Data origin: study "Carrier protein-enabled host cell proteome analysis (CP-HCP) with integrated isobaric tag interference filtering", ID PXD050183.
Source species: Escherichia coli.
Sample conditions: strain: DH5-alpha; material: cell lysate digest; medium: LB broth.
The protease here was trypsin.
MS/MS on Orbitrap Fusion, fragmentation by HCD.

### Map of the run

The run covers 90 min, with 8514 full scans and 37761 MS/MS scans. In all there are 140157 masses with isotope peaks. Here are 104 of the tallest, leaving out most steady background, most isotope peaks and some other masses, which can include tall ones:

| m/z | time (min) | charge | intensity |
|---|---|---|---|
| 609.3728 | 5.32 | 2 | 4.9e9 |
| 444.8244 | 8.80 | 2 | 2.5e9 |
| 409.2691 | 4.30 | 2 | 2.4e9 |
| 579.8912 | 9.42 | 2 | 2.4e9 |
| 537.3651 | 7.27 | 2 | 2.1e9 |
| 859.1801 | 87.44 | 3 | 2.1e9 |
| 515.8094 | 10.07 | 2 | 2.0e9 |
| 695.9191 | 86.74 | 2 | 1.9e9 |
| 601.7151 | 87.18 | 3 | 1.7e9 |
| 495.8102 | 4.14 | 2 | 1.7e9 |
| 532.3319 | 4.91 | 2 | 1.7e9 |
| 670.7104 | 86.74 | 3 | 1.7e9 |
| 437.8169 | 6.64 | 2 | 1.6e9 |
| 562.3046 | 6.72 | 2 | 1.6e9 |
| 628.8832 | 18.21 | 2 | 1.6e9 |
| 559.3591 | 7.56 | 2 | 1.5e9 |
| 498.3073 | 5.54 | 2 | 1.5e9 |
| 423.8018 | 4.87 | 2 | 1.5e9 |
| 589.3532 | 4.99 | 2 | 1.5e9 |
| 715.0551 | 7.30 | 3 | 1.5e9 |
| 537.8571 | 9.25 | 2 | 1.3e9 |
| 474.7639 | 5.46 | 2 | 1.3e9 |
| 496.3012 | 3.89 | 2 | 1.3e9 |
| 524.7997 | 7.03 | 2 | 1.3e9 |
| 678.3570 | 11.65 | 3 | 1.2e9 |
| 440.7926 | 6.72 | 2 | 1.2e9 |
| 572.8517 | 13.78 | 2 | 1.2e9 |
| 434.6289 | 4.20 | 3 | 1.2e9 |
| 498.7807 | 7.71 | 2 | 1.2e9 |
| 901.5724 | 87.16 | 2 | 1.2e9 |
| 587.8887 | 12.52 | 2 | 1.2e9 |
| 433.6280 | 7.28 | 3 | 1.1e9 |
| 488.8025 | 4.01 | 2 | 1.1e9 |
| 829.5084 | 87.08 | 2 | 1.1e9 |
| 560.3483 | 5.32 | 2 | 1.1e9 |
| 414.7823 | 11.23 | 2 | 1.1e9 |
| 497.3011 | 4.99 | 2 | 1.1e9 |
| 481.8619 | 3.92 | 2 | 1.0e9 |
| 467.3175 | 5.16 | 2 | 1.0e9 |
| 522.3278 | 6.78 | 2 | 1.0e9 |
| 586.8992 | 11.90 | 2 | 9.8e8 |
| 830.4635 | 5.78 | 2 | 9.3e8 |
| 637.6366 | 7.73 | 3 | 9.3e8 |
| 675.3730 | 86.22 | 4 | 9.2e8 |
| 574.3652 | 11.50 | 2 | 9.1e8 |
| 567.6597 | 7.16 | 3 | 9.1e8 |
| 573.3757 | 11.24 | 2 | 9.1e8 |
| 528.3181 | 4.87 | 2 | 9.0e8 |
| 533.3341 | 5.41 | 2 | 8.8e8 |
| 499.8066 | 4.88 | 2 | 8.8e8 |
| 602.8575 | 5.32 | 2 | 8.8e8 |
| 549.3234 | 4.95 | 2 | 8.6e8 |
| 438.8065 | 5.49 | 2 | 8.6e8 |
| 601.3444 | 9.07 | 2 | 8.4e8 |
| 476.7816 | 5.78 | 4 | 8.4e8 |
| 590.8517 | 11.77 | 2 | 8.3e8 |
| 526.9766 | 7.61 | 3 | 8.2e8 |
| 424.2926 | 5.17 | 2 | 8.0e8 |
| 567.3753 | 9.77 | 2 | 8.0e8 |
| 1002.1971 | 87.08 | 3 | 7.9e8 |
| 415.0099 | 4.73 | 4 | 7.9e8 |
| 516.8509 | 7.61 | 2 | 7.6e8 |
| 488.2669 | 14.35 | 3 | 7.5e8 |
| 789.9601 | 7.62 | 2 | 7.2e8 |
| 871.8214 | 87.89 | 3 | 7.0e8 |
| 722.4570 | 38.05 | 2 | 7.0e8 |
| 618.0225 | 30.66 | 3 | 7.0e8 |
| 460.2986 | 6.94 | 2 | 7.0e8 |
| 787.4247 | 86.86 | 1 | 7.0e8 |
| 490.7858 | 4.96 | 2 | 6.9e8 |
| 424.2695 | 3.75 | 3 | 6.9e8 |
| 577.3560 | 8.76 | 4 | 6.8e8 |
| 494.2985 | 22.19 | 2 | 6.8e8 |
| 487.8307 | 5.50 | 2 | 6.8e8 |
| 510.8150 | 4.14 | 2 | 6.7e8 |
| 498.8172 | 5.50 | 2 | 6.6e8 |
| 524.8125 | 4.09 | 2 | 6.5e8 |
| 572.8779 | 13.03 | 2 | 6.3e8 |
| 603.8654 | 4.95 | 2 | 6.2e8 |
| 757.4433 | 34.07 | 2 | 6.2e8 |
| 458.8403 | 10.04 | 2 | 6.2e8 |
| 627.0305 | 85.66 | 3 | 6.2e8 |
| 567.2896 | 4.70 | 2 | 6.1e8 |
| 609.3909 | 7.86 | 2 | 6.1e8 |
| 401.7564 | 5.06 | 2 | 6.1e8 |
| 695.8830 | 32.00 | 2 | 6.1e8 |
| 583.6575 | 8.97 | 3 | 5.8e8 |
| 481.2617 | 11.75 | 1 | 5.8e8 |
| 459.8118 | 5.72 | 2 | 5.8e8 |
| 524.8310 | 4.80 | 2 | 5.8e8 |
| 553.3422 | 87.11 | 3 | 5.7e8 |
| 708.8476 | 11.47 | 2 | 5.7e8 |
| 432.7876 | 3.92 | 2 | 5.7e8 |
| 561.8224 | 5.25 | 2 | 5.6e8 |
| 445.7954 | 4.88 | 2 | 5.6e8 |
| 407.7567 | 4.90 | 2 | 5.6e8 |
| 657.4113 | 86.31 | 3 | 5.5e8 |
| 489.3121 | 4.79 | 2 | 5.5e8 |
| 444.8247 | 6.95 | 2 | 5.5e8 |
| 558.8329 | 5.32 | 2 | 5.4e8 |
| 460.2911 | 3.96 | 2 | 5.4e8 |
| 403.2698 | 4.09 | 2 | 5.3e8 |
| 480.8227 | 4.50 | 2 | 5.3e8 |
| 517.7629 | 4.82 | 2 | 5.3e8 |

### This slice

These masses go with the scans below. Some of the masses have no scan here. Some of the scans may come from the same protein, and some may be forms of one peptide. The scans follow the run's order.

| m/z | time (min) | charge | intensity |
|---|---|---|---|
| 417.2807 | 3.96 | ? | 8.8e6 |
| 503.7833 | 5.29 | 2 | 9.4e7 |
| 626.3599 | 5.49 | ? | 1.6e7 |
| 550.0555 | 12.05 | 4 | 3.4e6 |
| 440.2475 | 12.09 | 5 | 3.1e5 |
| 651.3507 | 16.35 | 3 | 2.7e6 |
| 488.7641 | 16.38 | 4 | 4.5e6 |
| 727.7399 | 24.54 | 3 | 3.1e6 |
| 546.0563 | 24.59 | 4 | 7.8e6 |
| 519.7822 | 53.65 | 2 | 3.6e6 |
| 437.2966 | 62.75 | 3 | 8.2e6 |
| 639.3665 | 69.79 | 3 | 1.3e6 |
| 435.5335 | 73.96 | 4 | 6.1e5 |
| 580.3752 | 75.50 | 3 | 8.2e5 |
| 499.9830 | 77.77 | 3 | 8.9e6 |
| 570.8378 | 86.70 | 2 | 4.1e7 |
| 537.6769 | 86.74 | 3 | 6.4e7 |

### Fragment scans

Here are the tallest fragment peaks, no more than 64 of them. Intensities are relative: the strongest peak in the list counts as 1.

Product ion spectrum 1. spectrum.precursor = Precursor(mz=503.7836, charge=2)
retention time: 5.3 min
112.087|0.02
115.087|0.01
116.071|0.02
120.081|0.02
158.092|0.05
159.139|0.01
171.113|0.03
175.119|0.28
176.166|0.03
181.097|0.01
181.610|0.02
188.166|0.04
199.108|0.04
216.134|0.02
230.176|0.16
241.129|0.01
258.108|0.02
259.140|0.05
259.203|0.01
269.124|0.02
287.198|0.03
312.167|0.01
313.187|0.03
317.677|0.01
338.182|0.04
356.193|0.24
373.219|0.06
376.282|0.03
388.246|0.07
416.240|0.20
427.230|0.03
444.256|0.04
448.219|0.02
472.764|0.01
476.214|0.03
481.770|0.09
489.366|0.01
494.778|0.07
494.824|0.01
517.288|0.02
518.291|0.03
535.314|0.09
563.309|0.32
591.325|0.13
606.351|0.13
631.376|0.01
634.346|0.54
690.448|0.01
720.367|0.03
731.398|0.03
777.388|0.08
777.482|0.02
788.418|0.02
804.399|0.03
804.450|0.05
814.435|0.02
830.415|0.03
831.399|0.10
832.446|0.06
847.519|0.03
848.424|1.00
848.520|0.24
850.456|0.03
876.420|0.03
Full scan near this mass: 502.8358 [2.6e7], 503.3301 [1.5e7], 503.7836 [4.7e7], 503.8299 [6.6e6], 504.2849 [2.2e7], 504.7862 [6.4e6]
Peak labels:
175.119	y1+
373.219	y3+
444.256	y4+
591.325	y5+
720.367	y6+
416.240	b2+
563.309	b3+
634.346	b4+
731.398	b5+
832.446	b6+
158.092	y1-NH3+
259.140	y2-NH3+
356.193	y3-NH3+
427.230	y4-NH3+
814.435	b6-H2O+
388.246	a2+
535.314	a3+
606.351	a4+
804.450	a6+
494.778	precursor-H2O++
171.113	int. PT-CO
181.097	int. PT-H2O
199.108	int. PT
112.087	imm(R-NH3)
120.081	imm(F)
Top candidate: [TMT6plex]-GEFAPTR (99%)
Source protein: Small ribosomal subunit protein uS19 (rpsS, P0A7U5)

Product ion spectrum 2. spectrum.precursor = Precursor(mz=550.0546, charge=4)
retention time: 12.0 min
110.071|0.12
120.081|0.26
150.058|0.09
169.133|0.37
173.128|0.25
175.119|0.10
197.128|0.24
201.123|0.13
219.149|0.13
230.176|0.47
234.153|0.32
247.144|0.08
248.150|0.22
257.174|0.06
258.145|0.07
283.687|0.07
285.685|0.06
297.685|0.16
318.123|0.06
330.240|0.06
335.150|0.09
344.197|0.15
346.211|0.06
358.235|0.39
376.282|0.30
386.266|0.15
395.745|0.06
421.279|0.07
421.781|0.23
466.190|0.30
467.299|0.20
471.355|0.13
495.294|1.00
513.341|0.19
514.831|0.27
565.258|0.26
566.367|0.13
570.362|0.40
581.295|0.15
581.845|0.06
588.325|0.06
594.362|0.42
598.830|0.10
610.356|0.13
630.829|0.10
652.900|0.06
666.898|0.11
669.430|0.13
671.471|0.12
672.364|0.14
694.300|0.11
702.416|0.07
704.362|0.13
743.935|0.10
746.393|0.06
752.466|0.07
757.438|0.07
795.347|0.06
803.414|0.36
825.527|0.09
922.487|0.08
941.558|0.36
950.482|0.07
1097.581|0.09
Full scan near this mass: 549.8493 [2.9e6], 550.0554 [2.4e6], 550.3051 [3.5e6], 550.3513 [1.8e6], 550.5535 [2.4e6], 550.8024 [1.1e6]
Peak labels:
376.282	y1+
513.341	y2+
257.174	y2++
570.362	y3+
285.685	y3++
669.430	y4+
581.295	y8++
630.829	y9++
704.362	y10++
358.235	b1+
495.294	b2+
248.150	b2++
594.362	b3+
297.685	b3++
346.211	b4++
395.745	b5++
752.466	y5-CH4SO+
598.830	y9-CH4SO++
672.364	y10-CH4SO++
330.240	a1+
467.299	a2+
566.367	a3+
169.133	int. VP-CO
173.128	int. VT-CO
197.128	int. VP
201.123	int. VT
110.071	imm(H)
120.081	imm(F)
Top candidate: [TMT6plex]-QHVPVFVTDEM[Oxidation]VGHK[TMT6plex] (99%)
Source protein: Small ribosomal subunit protein uS19 (rpsS, P0A7U5)

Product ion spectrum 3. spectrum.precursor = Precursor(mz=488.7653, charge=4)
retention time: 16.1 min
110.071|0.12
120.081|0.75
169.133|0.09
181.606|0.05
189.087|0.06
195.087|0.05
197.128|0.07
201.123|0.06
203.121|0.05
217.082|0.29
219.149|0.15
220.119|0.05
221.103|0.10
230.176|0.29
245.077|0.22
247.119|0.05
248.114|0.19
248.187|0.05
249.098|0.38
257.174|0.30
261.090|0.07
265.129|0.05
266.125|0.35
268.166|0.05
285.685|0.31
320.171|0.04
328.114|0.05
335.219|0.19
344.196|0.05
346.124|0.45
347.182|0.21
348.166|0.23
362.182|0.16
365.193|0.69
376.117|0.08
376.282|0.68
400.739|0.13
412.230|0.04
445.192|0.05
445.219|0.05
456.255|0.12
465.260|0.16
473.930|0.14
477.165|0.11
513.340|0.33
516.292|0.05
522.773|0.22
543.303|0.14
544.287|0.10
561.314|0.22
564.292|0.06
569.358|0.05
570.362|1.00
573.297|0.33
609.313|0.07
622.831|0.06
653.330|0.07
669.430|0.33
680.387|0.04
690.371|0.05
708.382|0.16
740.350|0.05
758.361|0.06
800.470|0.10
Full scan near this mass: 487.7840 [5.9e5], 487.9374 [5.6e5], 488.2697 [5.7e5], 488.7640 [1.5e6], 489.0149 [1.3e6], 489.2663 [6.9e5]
Relative to scan 2, the neutral mass is about 245.16 Da lighter. Recurring here: that scan's y1+, y2+, y2++, y3+, y3++ and y4+.
Peak labels:
376.282	y1+
513.340	y2+
257.174	y2++
570.362	y3+
285.685	y3++
669.430	y4+
335.219	y4++
800.470	y5+
400.739	y5++
465.260	y6++
522.773	y7++
573.297	y8++
622.831	y9++
266.125	b2+
365.193	b3+
561.314	b5+
708.382	b6+
456.255	y6-H2O++
564.292	y8-H2O++
248.114	b2-H2O+
249.098	b2-NH3+
347.182	b3-H2O+
348.166	b3-NH3+
445.219	b4-NH3+
543.303	b5-H2O+
544.287	b5-NH3+
690.371	b6-H2O+
680.387	a6+
169.133	int. VP-CO
189.087	int. TD-CO
195.087	int. GH
197.128	int. VP
201.123	int. VT
217.082	int. TD
245.077	int. DE
261.090	int. EM
328.114	int. TDE-H2O
344.196	int. PVF
346.124	int. TDE
376.117	int. DEM
445.192	int. VTDE
477.165	int. TDEM
110.071	imm(H)
120.081	imm(F)
Top candidate: QHVPVFVTDEMVGHK[TMT6plex] (99%)
Source protein: Small ribosomal subunit protein uS19 (rpsS, P0A7U5)

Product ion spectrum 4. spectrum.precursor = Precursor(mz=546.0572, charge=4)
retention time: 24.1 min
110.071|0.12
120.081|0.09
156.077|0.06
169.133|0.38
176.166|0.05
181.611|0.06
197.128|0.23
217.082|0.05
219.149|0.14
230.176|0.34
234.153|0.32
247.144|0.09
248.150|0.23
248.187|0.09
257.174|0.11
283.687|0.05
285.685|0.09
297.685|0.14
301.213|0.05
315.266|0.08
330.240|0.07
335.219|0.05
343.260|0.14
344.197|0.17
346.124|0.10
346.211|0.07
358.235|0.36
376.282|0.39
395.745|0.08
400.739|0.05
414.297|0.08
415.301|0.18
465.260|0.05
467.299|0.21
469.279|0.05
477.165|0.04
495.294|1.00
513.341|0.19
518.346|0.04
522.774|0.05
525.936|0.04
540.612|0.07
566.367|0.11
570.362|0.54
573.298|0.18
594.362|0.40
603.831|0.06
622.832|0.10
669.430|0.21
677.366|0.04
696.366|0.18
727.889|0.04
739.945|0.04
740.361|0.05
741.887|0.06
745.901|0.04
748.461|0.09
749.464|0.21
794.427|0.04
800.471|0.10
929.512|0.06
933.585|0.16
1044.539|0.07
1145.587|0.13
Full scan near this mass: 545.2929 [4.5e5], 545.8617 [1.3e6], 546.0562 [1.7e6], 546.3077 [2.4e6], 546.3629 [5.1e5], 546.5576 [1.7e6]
Compared with scan 3, this peptide measures about 229.17 Da heavier. The peaks in common include that scan's y4+, y4++, y5+, y5++, y6++, y7++, y8++ and y9++. Moved by the same mass: scan 3's b2+ to 495.294, b3+ to 594.362.
Peak labels:
376.282	y1+
513.341	y2+
257.174	y2++
570.362	y3+
285.685	y3++
669.430	y4+
335.219	y4++
800.471	y5+
400.739	y5++
929.512	y6+
465.260	y6++
1044.539	y7+
522.774	y7++
1145.587	y8+
573.298	y8++
622.832	y9++
696.366	y10++
745.901	y11++
794.427	y12++
358.235	b1+
495.294	b2+
248.150	b2++
594.362	b3+
297.685	b3++
346.211	b4++
395.745	b5++
469.279	b6++
330.240	a1+
467.299	a2+
566.367	a3+
169.133	int. VP-CO
197.128	int. VP
217.082	int. TD
219.149	int. VF-CO
247.144	int. VF
344.197	int. PVF
346.124	int. TDE
110.071	imm(H)
120.081	imm(F)
Top candidate: [TMT6plex]-QHVPVFVTDEMVGHK[TMT6plex] (99%)
Source protein: Small ribosomal subunit protein uS19 (rpsS, P0A7U5)

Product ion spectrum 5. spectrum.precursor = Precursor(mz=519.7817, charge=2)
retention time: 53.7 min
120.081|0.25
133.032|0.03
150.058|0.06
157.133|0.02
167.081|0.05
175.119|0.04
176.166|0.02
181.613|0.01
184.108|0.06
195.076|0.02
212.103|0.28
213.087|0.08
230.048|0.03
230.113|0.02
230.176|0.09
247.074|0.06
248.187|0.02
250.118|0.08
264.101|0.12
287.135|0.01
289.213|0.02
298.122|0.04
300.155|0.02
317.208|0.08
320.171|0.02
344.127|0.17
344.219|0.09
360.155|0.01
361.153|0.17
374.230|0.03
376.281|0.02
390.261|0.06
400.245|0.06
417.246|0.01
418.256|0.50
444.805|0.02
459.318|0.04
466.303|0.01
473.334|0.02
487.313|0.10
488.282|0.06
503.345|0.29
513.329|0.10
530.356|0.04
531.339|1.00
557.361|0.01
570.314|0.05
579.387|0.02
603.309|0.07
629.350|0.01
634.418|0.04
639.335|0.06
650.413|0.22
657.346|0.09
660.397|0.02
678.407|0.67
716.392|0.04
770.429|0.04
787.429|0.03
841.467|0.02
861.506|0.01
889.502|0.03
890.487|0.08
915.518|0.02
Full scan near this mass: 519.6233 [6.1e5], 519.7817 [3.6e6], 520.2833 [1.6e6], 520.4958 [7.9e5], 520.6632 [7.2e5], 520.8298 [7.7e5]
Peak labels:
150.058	y1+
264.101	y2+
361.153	y3+
317.208	b1+
418.256	b2+
531.339	b3+
678.407	b4+
889.502	b6+
247.074	y2-NH3+
344.127	y3-NH3+
400.245	b2-H2O+
513.329	b3-H2O+
660.397	b4-H2O+
289.213	a1+
390.261	a2+
503.345	a3+
650.413	a4+
861.506	a6+
184.108	int. PN-CO
212.103	int. PN
120.081	imm(F)
Top candidate: [TMT6plex]-STIFPNM (98%)
Source protein: Small ribosomal subunit protein uS19 (rpsS, P0A7U5)

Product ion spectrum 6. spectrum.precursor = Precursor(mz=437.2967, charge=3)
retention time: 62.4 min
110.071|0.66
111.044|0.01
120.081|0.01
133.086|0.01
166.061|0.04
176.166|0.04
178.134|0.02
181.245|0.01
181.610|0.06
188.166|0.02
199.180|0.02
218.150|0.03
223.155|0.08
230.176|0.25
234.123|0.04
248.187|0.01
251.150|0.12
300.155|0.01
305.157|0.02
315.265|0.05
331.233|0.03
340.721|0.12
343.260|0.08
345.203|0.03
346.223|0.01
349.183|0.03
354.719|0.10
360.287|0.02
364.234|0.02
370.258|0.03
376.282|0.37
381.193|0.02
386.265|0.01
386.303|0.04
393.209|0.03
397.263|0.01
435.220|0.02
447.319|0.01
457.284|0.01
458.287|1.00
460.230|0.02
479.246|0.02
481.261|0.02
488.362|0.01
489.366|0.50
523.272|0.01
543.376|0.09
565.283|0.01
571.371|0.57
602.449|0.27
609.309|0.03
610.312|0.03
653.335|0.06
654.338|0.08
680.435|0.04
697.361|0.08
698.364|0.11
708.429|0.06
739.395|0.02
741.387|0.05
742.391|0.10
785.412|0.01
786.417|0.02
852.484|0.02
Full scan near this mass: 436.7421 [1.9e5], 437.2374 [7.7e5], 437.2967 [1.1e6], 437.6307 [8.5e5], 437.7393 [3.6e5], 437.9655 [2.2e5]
Peak labels:
376.282	y1+
489.366	y2+
602.449	y3+
370.258	y4++
343.260	b1+
458.287	b2+
571.371	b3+
708.429	b4+
354.719	b4++
315.265	a1+
543.376	a3+
680.435	a4+
110.071	imm(H)
Top candidate: [TMT6plex]-IDLHLLK[TMT6plex] (99%)
Source protein: Small ribosomal subunit protein uS19 (rpsS, P0A7U5)

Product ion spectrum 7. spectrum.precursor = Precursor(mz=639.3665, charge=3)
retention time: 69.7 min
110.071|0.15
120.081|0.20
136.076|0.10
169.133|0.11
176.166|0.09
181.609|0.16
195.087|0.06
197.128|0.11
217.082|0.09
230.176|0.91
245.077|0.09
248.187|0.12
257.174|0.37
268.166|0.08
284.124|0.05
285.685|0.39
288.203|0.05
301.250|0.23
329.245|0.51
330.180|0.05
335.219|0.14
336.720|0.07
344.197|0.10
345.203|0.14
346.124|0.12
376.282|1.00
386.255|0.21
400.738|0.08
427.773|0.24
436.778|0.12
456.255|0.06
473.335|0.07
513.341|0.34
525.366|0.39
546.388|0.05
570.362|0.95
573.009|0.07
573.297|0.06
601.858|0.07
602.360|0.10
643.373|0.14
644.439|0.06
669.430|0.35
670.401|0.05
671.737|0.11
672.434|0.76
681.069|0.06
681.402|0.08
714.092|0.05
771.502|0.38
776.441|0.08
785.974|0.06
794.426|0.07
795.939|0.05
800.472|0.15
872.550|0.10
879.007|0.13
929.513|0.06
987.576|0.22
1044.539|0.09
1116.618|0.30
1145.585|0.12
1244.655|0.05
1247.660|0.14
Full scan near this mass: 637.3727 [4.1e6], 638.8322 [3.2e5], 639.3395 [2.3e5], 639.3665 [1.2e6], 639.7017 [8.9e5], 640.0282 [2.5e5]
Against scan 3, this peptide measures about 35.95 Da lighter. The peaks in common include that scan's y2++, y3+, y3++, y4+, y4++, y5+, y5++ and y8++. Shifted by that mass: scan 3's b3+ to 329.245 (b1+ here), b5+ to 525.366 (b3+ here), b6+ to 672.434 (b4+ here).
Peak labels:
376.282	y1+
513.341	y2+
257.174	y2++
570.362	y3+
285.685	y3++
669.430	y4+
335.219	y4++
800.472	y5+
400.738	y5++
929.513	y6+
1044.539	y7+
1145.585	y8+
573.297	y8++
1244.655	y9+
794.426	y12++
329.245	b1+
525.366	b3+
672.434	b4+
771.502	b5+
872.550	b6+
987.576	b7+
1116.618	b8+
1247.660	b9+
456.255	y6-H2O++
301.250	a1+
644.439	a4+
169.133	int. PV-CO
195.087	int. GH
197.128	int. PV
217.082	int. TD
245.077	int. DE
344.197	int. PVF
346.124	int. TDE
110.071	imm(H)
120.081	imm(F)
Top candidate: [TMT6plex]-VPVFVTDEMVGHK[TMT6plex] (99%)
Source protein: Small ribosomal subunit protein uS19 (rpsS, P0A7U5)

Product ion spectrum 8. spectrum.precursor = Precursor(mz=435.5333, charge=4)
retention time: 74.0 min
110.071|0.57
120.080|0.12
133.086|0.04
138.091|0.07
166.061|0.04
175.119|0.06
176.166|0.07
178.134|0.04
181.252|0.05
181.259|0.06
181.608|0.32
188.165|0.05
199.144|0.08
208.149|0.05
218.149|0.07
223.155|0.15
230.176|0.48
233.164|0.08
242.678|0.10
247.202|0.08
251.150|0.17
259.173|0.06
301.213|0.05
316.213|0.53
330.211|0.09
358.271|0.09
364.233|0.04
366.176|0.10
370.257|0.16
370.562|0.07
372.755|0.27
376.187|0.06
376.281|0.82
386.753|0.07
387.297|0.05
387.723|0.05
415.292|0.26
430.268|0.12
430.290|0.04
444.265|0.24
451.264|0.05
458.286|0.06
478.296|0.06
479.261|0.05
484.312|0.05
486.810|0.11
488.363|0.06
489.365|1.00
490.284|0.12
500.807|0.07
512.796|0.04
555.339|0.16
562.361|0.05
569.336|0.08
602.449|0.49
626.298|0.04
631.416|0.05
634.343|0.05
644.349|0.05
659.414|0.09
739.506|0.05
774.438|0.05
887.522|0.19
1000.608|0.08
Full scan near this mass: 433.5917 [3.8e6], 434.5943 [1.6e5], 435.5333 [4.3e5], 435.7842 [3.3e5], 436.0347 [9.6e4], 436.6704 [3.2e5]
Compared with scan 6, this peptide measures about 429.24 Da heavier. Recurring here: that scan's y1+, y2+, y3+ and y4++. Shifted by that mass, divided by the ion's charge: that scan's b2+ to 887.522 (b6+ here), b3+ to 1000.608 (b7+ here), b4++ to 569.336 (b8++ here).
Peak labels:
376.281	y1+
489.365	y2+
602.449	y3+
739.506	y4+
370.257	y4++
484.312	y6++
358.271	b1+
415.292	b2+
208.149	b2++
659.414	b4+
330.211	b4++
386.753	b5++
887.522	b6+
444.265	b6++
1000.608	b7+
500.807	b7++
569.336	b8++
199.144	b2-H2O++
387.297	a2+
631.416	a4+
251.150	int. LH
376.187	int. FID
110.071	imm(H)
120.080	imm(F)
Top candidate: [TMT6plex]-KGPFIDLHLLK[TMT6plex] (90%); K[TMT6plex]GPFIDLHLLK[TMT6plex] (5%)
These differ only in where the modification sits.
Source protein: Small ribosomal subunit protein uS19 (rpsS, P0A7U5)

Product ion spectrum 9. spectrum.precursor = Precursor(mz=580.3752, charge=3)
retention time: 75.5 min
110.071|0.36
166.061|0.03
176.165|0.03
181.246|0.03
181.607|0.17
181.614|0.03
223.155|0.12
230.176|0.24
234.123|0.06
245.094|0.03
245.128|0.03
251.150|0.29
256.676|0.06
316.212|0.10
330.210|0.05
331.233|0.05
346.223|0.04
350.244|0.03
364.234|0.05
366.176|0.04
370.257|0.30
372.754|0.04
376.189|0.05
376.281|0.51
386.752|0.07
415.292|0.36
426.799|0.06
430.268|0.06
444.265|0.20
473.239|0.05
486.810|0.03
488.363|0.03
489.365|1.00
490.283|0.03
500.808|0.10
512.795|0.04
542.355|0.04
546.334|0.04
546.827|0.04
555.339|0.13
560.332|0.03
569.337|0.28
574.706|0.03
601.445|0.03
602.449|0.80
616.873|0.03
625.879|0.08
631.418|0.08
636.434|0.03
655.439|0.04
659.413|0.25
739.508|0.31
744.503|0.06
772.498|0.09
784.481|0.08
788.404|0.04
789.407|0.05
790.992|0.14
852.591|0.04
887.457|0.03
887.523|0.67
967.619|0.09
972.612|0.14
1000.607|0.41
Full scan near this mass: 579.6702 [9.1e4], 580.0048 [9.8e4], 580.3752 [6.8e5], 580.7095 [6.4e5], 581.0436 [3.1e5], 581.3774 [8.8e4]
Same neutral mass as scan 8, in a different charge state, but 2 min later. A modification may sit on another residue here, which would move the fragments between the two sites. The peaks in common include that scan's b7+, b7++, b8++, y1+, y2+, y3+, y4+ and y4++.
Peak labels:
376.281	y1+
489.365	y2+
602.449	y3+
739.508	y4+
370.257	y4++
852.591	y5+
426.799	y5++
967.619	y6+
415.292	b2+
256.676	b3++
659.413	b4+
330.210	b4++
772.498	b5+
386.752	b5++
887.523	b6+
444.265	b6++
1000.607	b7+
500.808	b7++
569.337	b8++
625.879	b9++
560.332	b8-H2O++
616.873	b9-H2O++
631.418	a4+
744.503	a5+
972.612	a7+
223.155	int. LH-CO
245.128	int. PF
251.150	int. LH
364.234	int. LHL
366.176	int. DLH
376.189	int. FID
473.239	int. PFID
110.071	imm(H)
Top candidate: K[TMT6plex]GPFIDLHLLK[TMT6plex] (70%); [TMT6plex]-KGPFIDLHLLK[TMT6plex] (30%)
These differ only in where the modification sits.
Source protein: Small ribosomal subunit protein uS19 (rpsS, P0A7U5)

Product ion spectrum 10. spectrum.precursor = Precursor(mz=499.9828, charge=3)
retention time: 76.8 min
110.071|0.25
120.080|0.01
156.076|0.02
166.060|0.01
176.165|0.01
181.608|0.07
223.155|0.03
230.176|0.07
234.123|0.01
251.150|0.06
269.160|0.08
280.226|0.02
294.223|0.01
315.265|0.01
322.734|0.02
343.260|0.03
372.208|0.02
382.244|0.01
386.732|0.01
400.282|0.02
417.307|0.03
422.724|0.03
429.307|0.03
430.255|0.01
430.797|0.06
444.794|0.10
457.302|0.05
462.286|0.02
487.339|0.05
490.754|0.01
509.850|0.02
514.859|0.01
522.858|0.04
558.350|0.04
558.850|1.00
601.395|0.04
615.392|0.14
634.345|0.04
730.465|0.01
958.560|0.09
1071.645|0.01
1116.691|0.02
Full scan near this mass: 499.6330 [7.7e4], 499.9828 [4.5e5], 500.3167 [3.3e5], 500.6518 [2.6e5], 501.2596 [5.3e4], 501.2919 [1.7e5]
Peak labels:
269.160	y2+
382.244	y3+
294.223	b1++
322.734	b2++
444.794	b4++
1116.691	b6+
558.850	b6++
615.392	b7++
110.071	imm(H)
120.080	imm(F)
Top candidate: [TMT6plex]-K[TMT6plex]GPFIDLHL (90%)
Source protein: Small ribosomal subunit protein uS19 (rpsS, P0A7U5)

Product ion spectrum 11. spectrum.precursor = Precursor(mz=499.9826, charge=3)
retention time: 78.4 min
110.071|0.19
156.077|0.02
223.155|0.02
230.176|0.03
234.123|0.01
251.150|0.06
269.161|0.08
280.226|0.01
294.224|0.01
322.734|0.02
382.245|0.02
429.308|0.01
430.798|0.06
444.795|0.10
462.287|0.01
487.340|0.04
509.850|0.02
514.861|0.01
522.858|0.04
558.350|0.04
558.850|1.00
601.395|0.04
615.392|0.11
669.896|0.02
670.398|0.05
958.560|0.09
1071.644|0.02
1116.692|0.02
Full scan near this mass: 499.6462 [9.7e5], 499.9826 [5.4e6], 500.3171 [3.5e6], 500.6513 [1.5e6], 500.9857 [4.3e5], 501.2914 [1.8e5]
Same precursor as scan 10, but 2 min later. The peaks in common include that scan's b1++, b2++, b4++, b6+, b6++, b7++, y2+ and y3+.
Peak labels:
269.161	y2+
382.245	y3+
294.224	b1++
322.734	b2++
444.795	b4++
1116.692	b6+
558.850	b6++
615.392	b7++
110.071	imm(H)
Top candidate: [TMT6plex]-K[TMT6plex]GPFIDLHL (95%)
Source protein: Small ribosomal subunit protein uS19 (rpsS, P0A7U5)

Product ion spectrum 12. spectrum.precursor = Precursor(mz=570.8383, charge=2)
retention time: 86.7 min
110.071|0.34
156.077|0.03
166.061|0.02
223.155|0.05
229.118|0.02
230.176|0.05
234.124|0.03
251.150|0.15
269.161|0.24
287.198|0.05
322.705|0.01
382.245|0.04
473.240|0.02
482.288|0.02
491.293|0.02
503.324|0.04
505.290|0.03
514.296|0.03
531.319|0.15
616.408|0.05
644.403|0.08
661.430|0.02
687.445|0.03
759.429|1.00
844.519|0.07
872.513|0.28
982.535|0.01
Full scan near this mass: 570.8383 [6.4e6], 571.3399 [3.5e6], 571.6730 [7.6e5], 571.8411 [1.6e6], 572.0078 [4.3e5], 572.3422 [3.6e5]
Relative to scan 11, this peptide measures about 357.26 Da lighter. Recurring here: that scan's y2+ and y3+. Shifted by that mass: that scan's b6+ to 759.429 (b5+ here).
Peak labels:
269.161	y2+
382.245	y3+
287.198	b1+
531.319	b3+
644.403	b4+
759.429	b5+
872.513	b6+
505.290	b7++
251.150	y2-H2O+
503.324	a3+
616.408	a4+
844.519	a6+
229.118	int. ID
473.240	int. PFID
110.071	imm(H)
Top candidate: [TMT6plex]-GPFIDLHL (99%)
Source protein: Small ribosomal subunit protein uS19 (rpsS, P0A7U5)

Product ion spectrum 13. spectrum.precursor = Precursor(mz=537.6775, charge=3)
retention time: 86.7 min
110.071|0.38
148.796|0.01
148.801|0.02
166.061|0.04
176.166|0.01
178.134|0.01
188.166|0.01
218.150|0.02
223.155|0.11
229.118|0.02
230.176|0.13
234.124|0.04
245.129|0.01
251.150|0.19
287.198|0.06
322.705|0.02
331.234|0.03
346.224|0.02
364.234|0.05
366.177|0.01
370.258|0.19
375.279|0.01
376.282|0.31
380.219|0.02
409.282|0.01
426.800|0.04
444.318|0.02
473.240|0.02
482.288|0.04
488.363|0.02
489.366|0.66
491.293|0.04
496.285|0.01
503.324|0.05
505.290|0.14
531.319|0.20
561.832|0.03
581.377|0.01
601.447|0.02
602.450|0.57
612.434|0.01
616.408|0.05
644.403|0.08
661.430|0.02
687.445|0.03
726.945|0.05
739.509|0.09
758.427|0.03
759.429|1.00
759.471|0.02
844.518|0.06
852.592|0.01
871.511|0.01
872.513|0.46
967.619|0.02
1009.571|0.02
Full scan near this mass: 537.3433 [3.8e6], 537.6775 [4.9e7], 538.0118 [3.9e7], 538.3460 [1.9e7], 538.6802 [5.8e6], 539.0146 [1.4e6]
Compared with scan 8, the neutral mass is about 128.09 Da lighter. Recurring here: that scan's y1+, y2+, y3+, y4+ and y4++. Shifted by that mass, divided by the ion's charge: that scan's b2+ to 287.198 (b1+ here), b4+ to 531.319 (b3+ here), b6+ to 759.429 (b5+ here), b7+ to 872.513 (b6+ here), b8++ to 505.290 (b7++ here).
Peak labels:
376.282	y1+
489.366	y2+
602.450	y3+
739.509	y4+
370.258	y4++
852.592	y5+
426.800	y5++
967.619	y6+
287.198	b1+
531.319	b3+
644.403	b4+
759.429	b5+
872.513	b6+
1009.571	b7+
505.290	b7++
561.832	b8++
496.285	b7-H2O++
503.324	a3+
616.408	a4+
844.518	a6+
223.155	int. LH-CO
229.118	int. ID
245.129	int. PF
251.150	int. LH
364.234	int. LHL
366.177	int. DLH
473.240	int. PFID
110.071	imm(H)
Top candidate: [TMT6plex]-GPFIDLHLLK[TMT6plex] (99%)
Source protein: Small ribosomal subunit protein uS19 (rpsS, P0A7U5)

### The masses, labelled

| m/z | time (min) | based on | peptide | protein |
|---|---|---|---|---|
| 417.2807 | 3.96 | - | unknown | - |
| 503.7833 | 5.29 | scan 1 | [TMT6plex]-GEFAPTR | rpsS |
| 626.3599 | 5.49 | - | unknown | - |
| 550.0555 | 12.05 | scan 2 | [TMT6plex]-QHVPVFVTDEM[Oxidation]VGHK[TMT6plex] | rpsS |
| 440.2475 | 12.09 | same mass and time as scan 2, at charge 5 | [TMT6plex]-QHVPVFVTDEM[Oxidation]VGHK[TMT6plex] | rpsS |
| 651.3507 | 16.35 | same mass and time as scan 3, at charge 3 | QHVPVFVTDEMVGHK[TMT6plex] | rpsS |
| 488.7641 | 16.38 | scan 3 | QHVPVFVTDEMVGHK[TMT6plex] | rpsS |
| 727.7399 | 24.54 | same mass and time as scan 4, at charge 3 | [TMT6plex]-QHVPVFVTDEMVGHK[TMT6plex] | rpsS |
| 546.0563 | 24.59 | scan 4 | [TMT6plex]-QHVPVFVTDEMVGHK[TMT6plex] | rpsS |
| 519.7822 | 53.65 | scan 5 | [TMT6plex]-STIFPNM | rpsS |
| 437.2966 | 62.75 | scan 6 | [TMT6plex]-IDLHLLK[TMT6plex] | rpsS |
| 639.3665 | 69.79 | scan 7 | [TMT6plex]-VPVFVTDEMVGHK[TMT6plex] | rpsS |
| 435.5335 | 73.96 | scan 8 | [TMT6plex]-KGPFIDLHLLK[TMT6plex] (site uncertain) | rpsS |
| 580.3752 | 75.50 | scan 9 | K[TMT6plex]GPFIDLHLLK[TMT6plex] (site uncertain) | rpsS |
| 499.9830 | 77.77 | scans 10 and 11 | [TMT6plex]-K[TMT6plex]GPFIDLHL | rpsS |
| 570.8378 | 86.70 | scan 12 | [TMT6plex]-GPFIDLHL | rpsS |
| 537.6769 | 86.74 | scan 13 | [TMT6plex]-GPFIDLHLLK[TMT6plex] | rpsS |

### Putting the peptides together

- Scans 1, 2, 3, 4, 5, 6, 7, 8, 9, 10, 11, 12 and 13: 9 peptides of Small ribosomal subunit protein uS19 (rpsS, P0A7U5). These scans cover residues 7-17, 38-44, 56-70 and 72-78 of its 92 residues.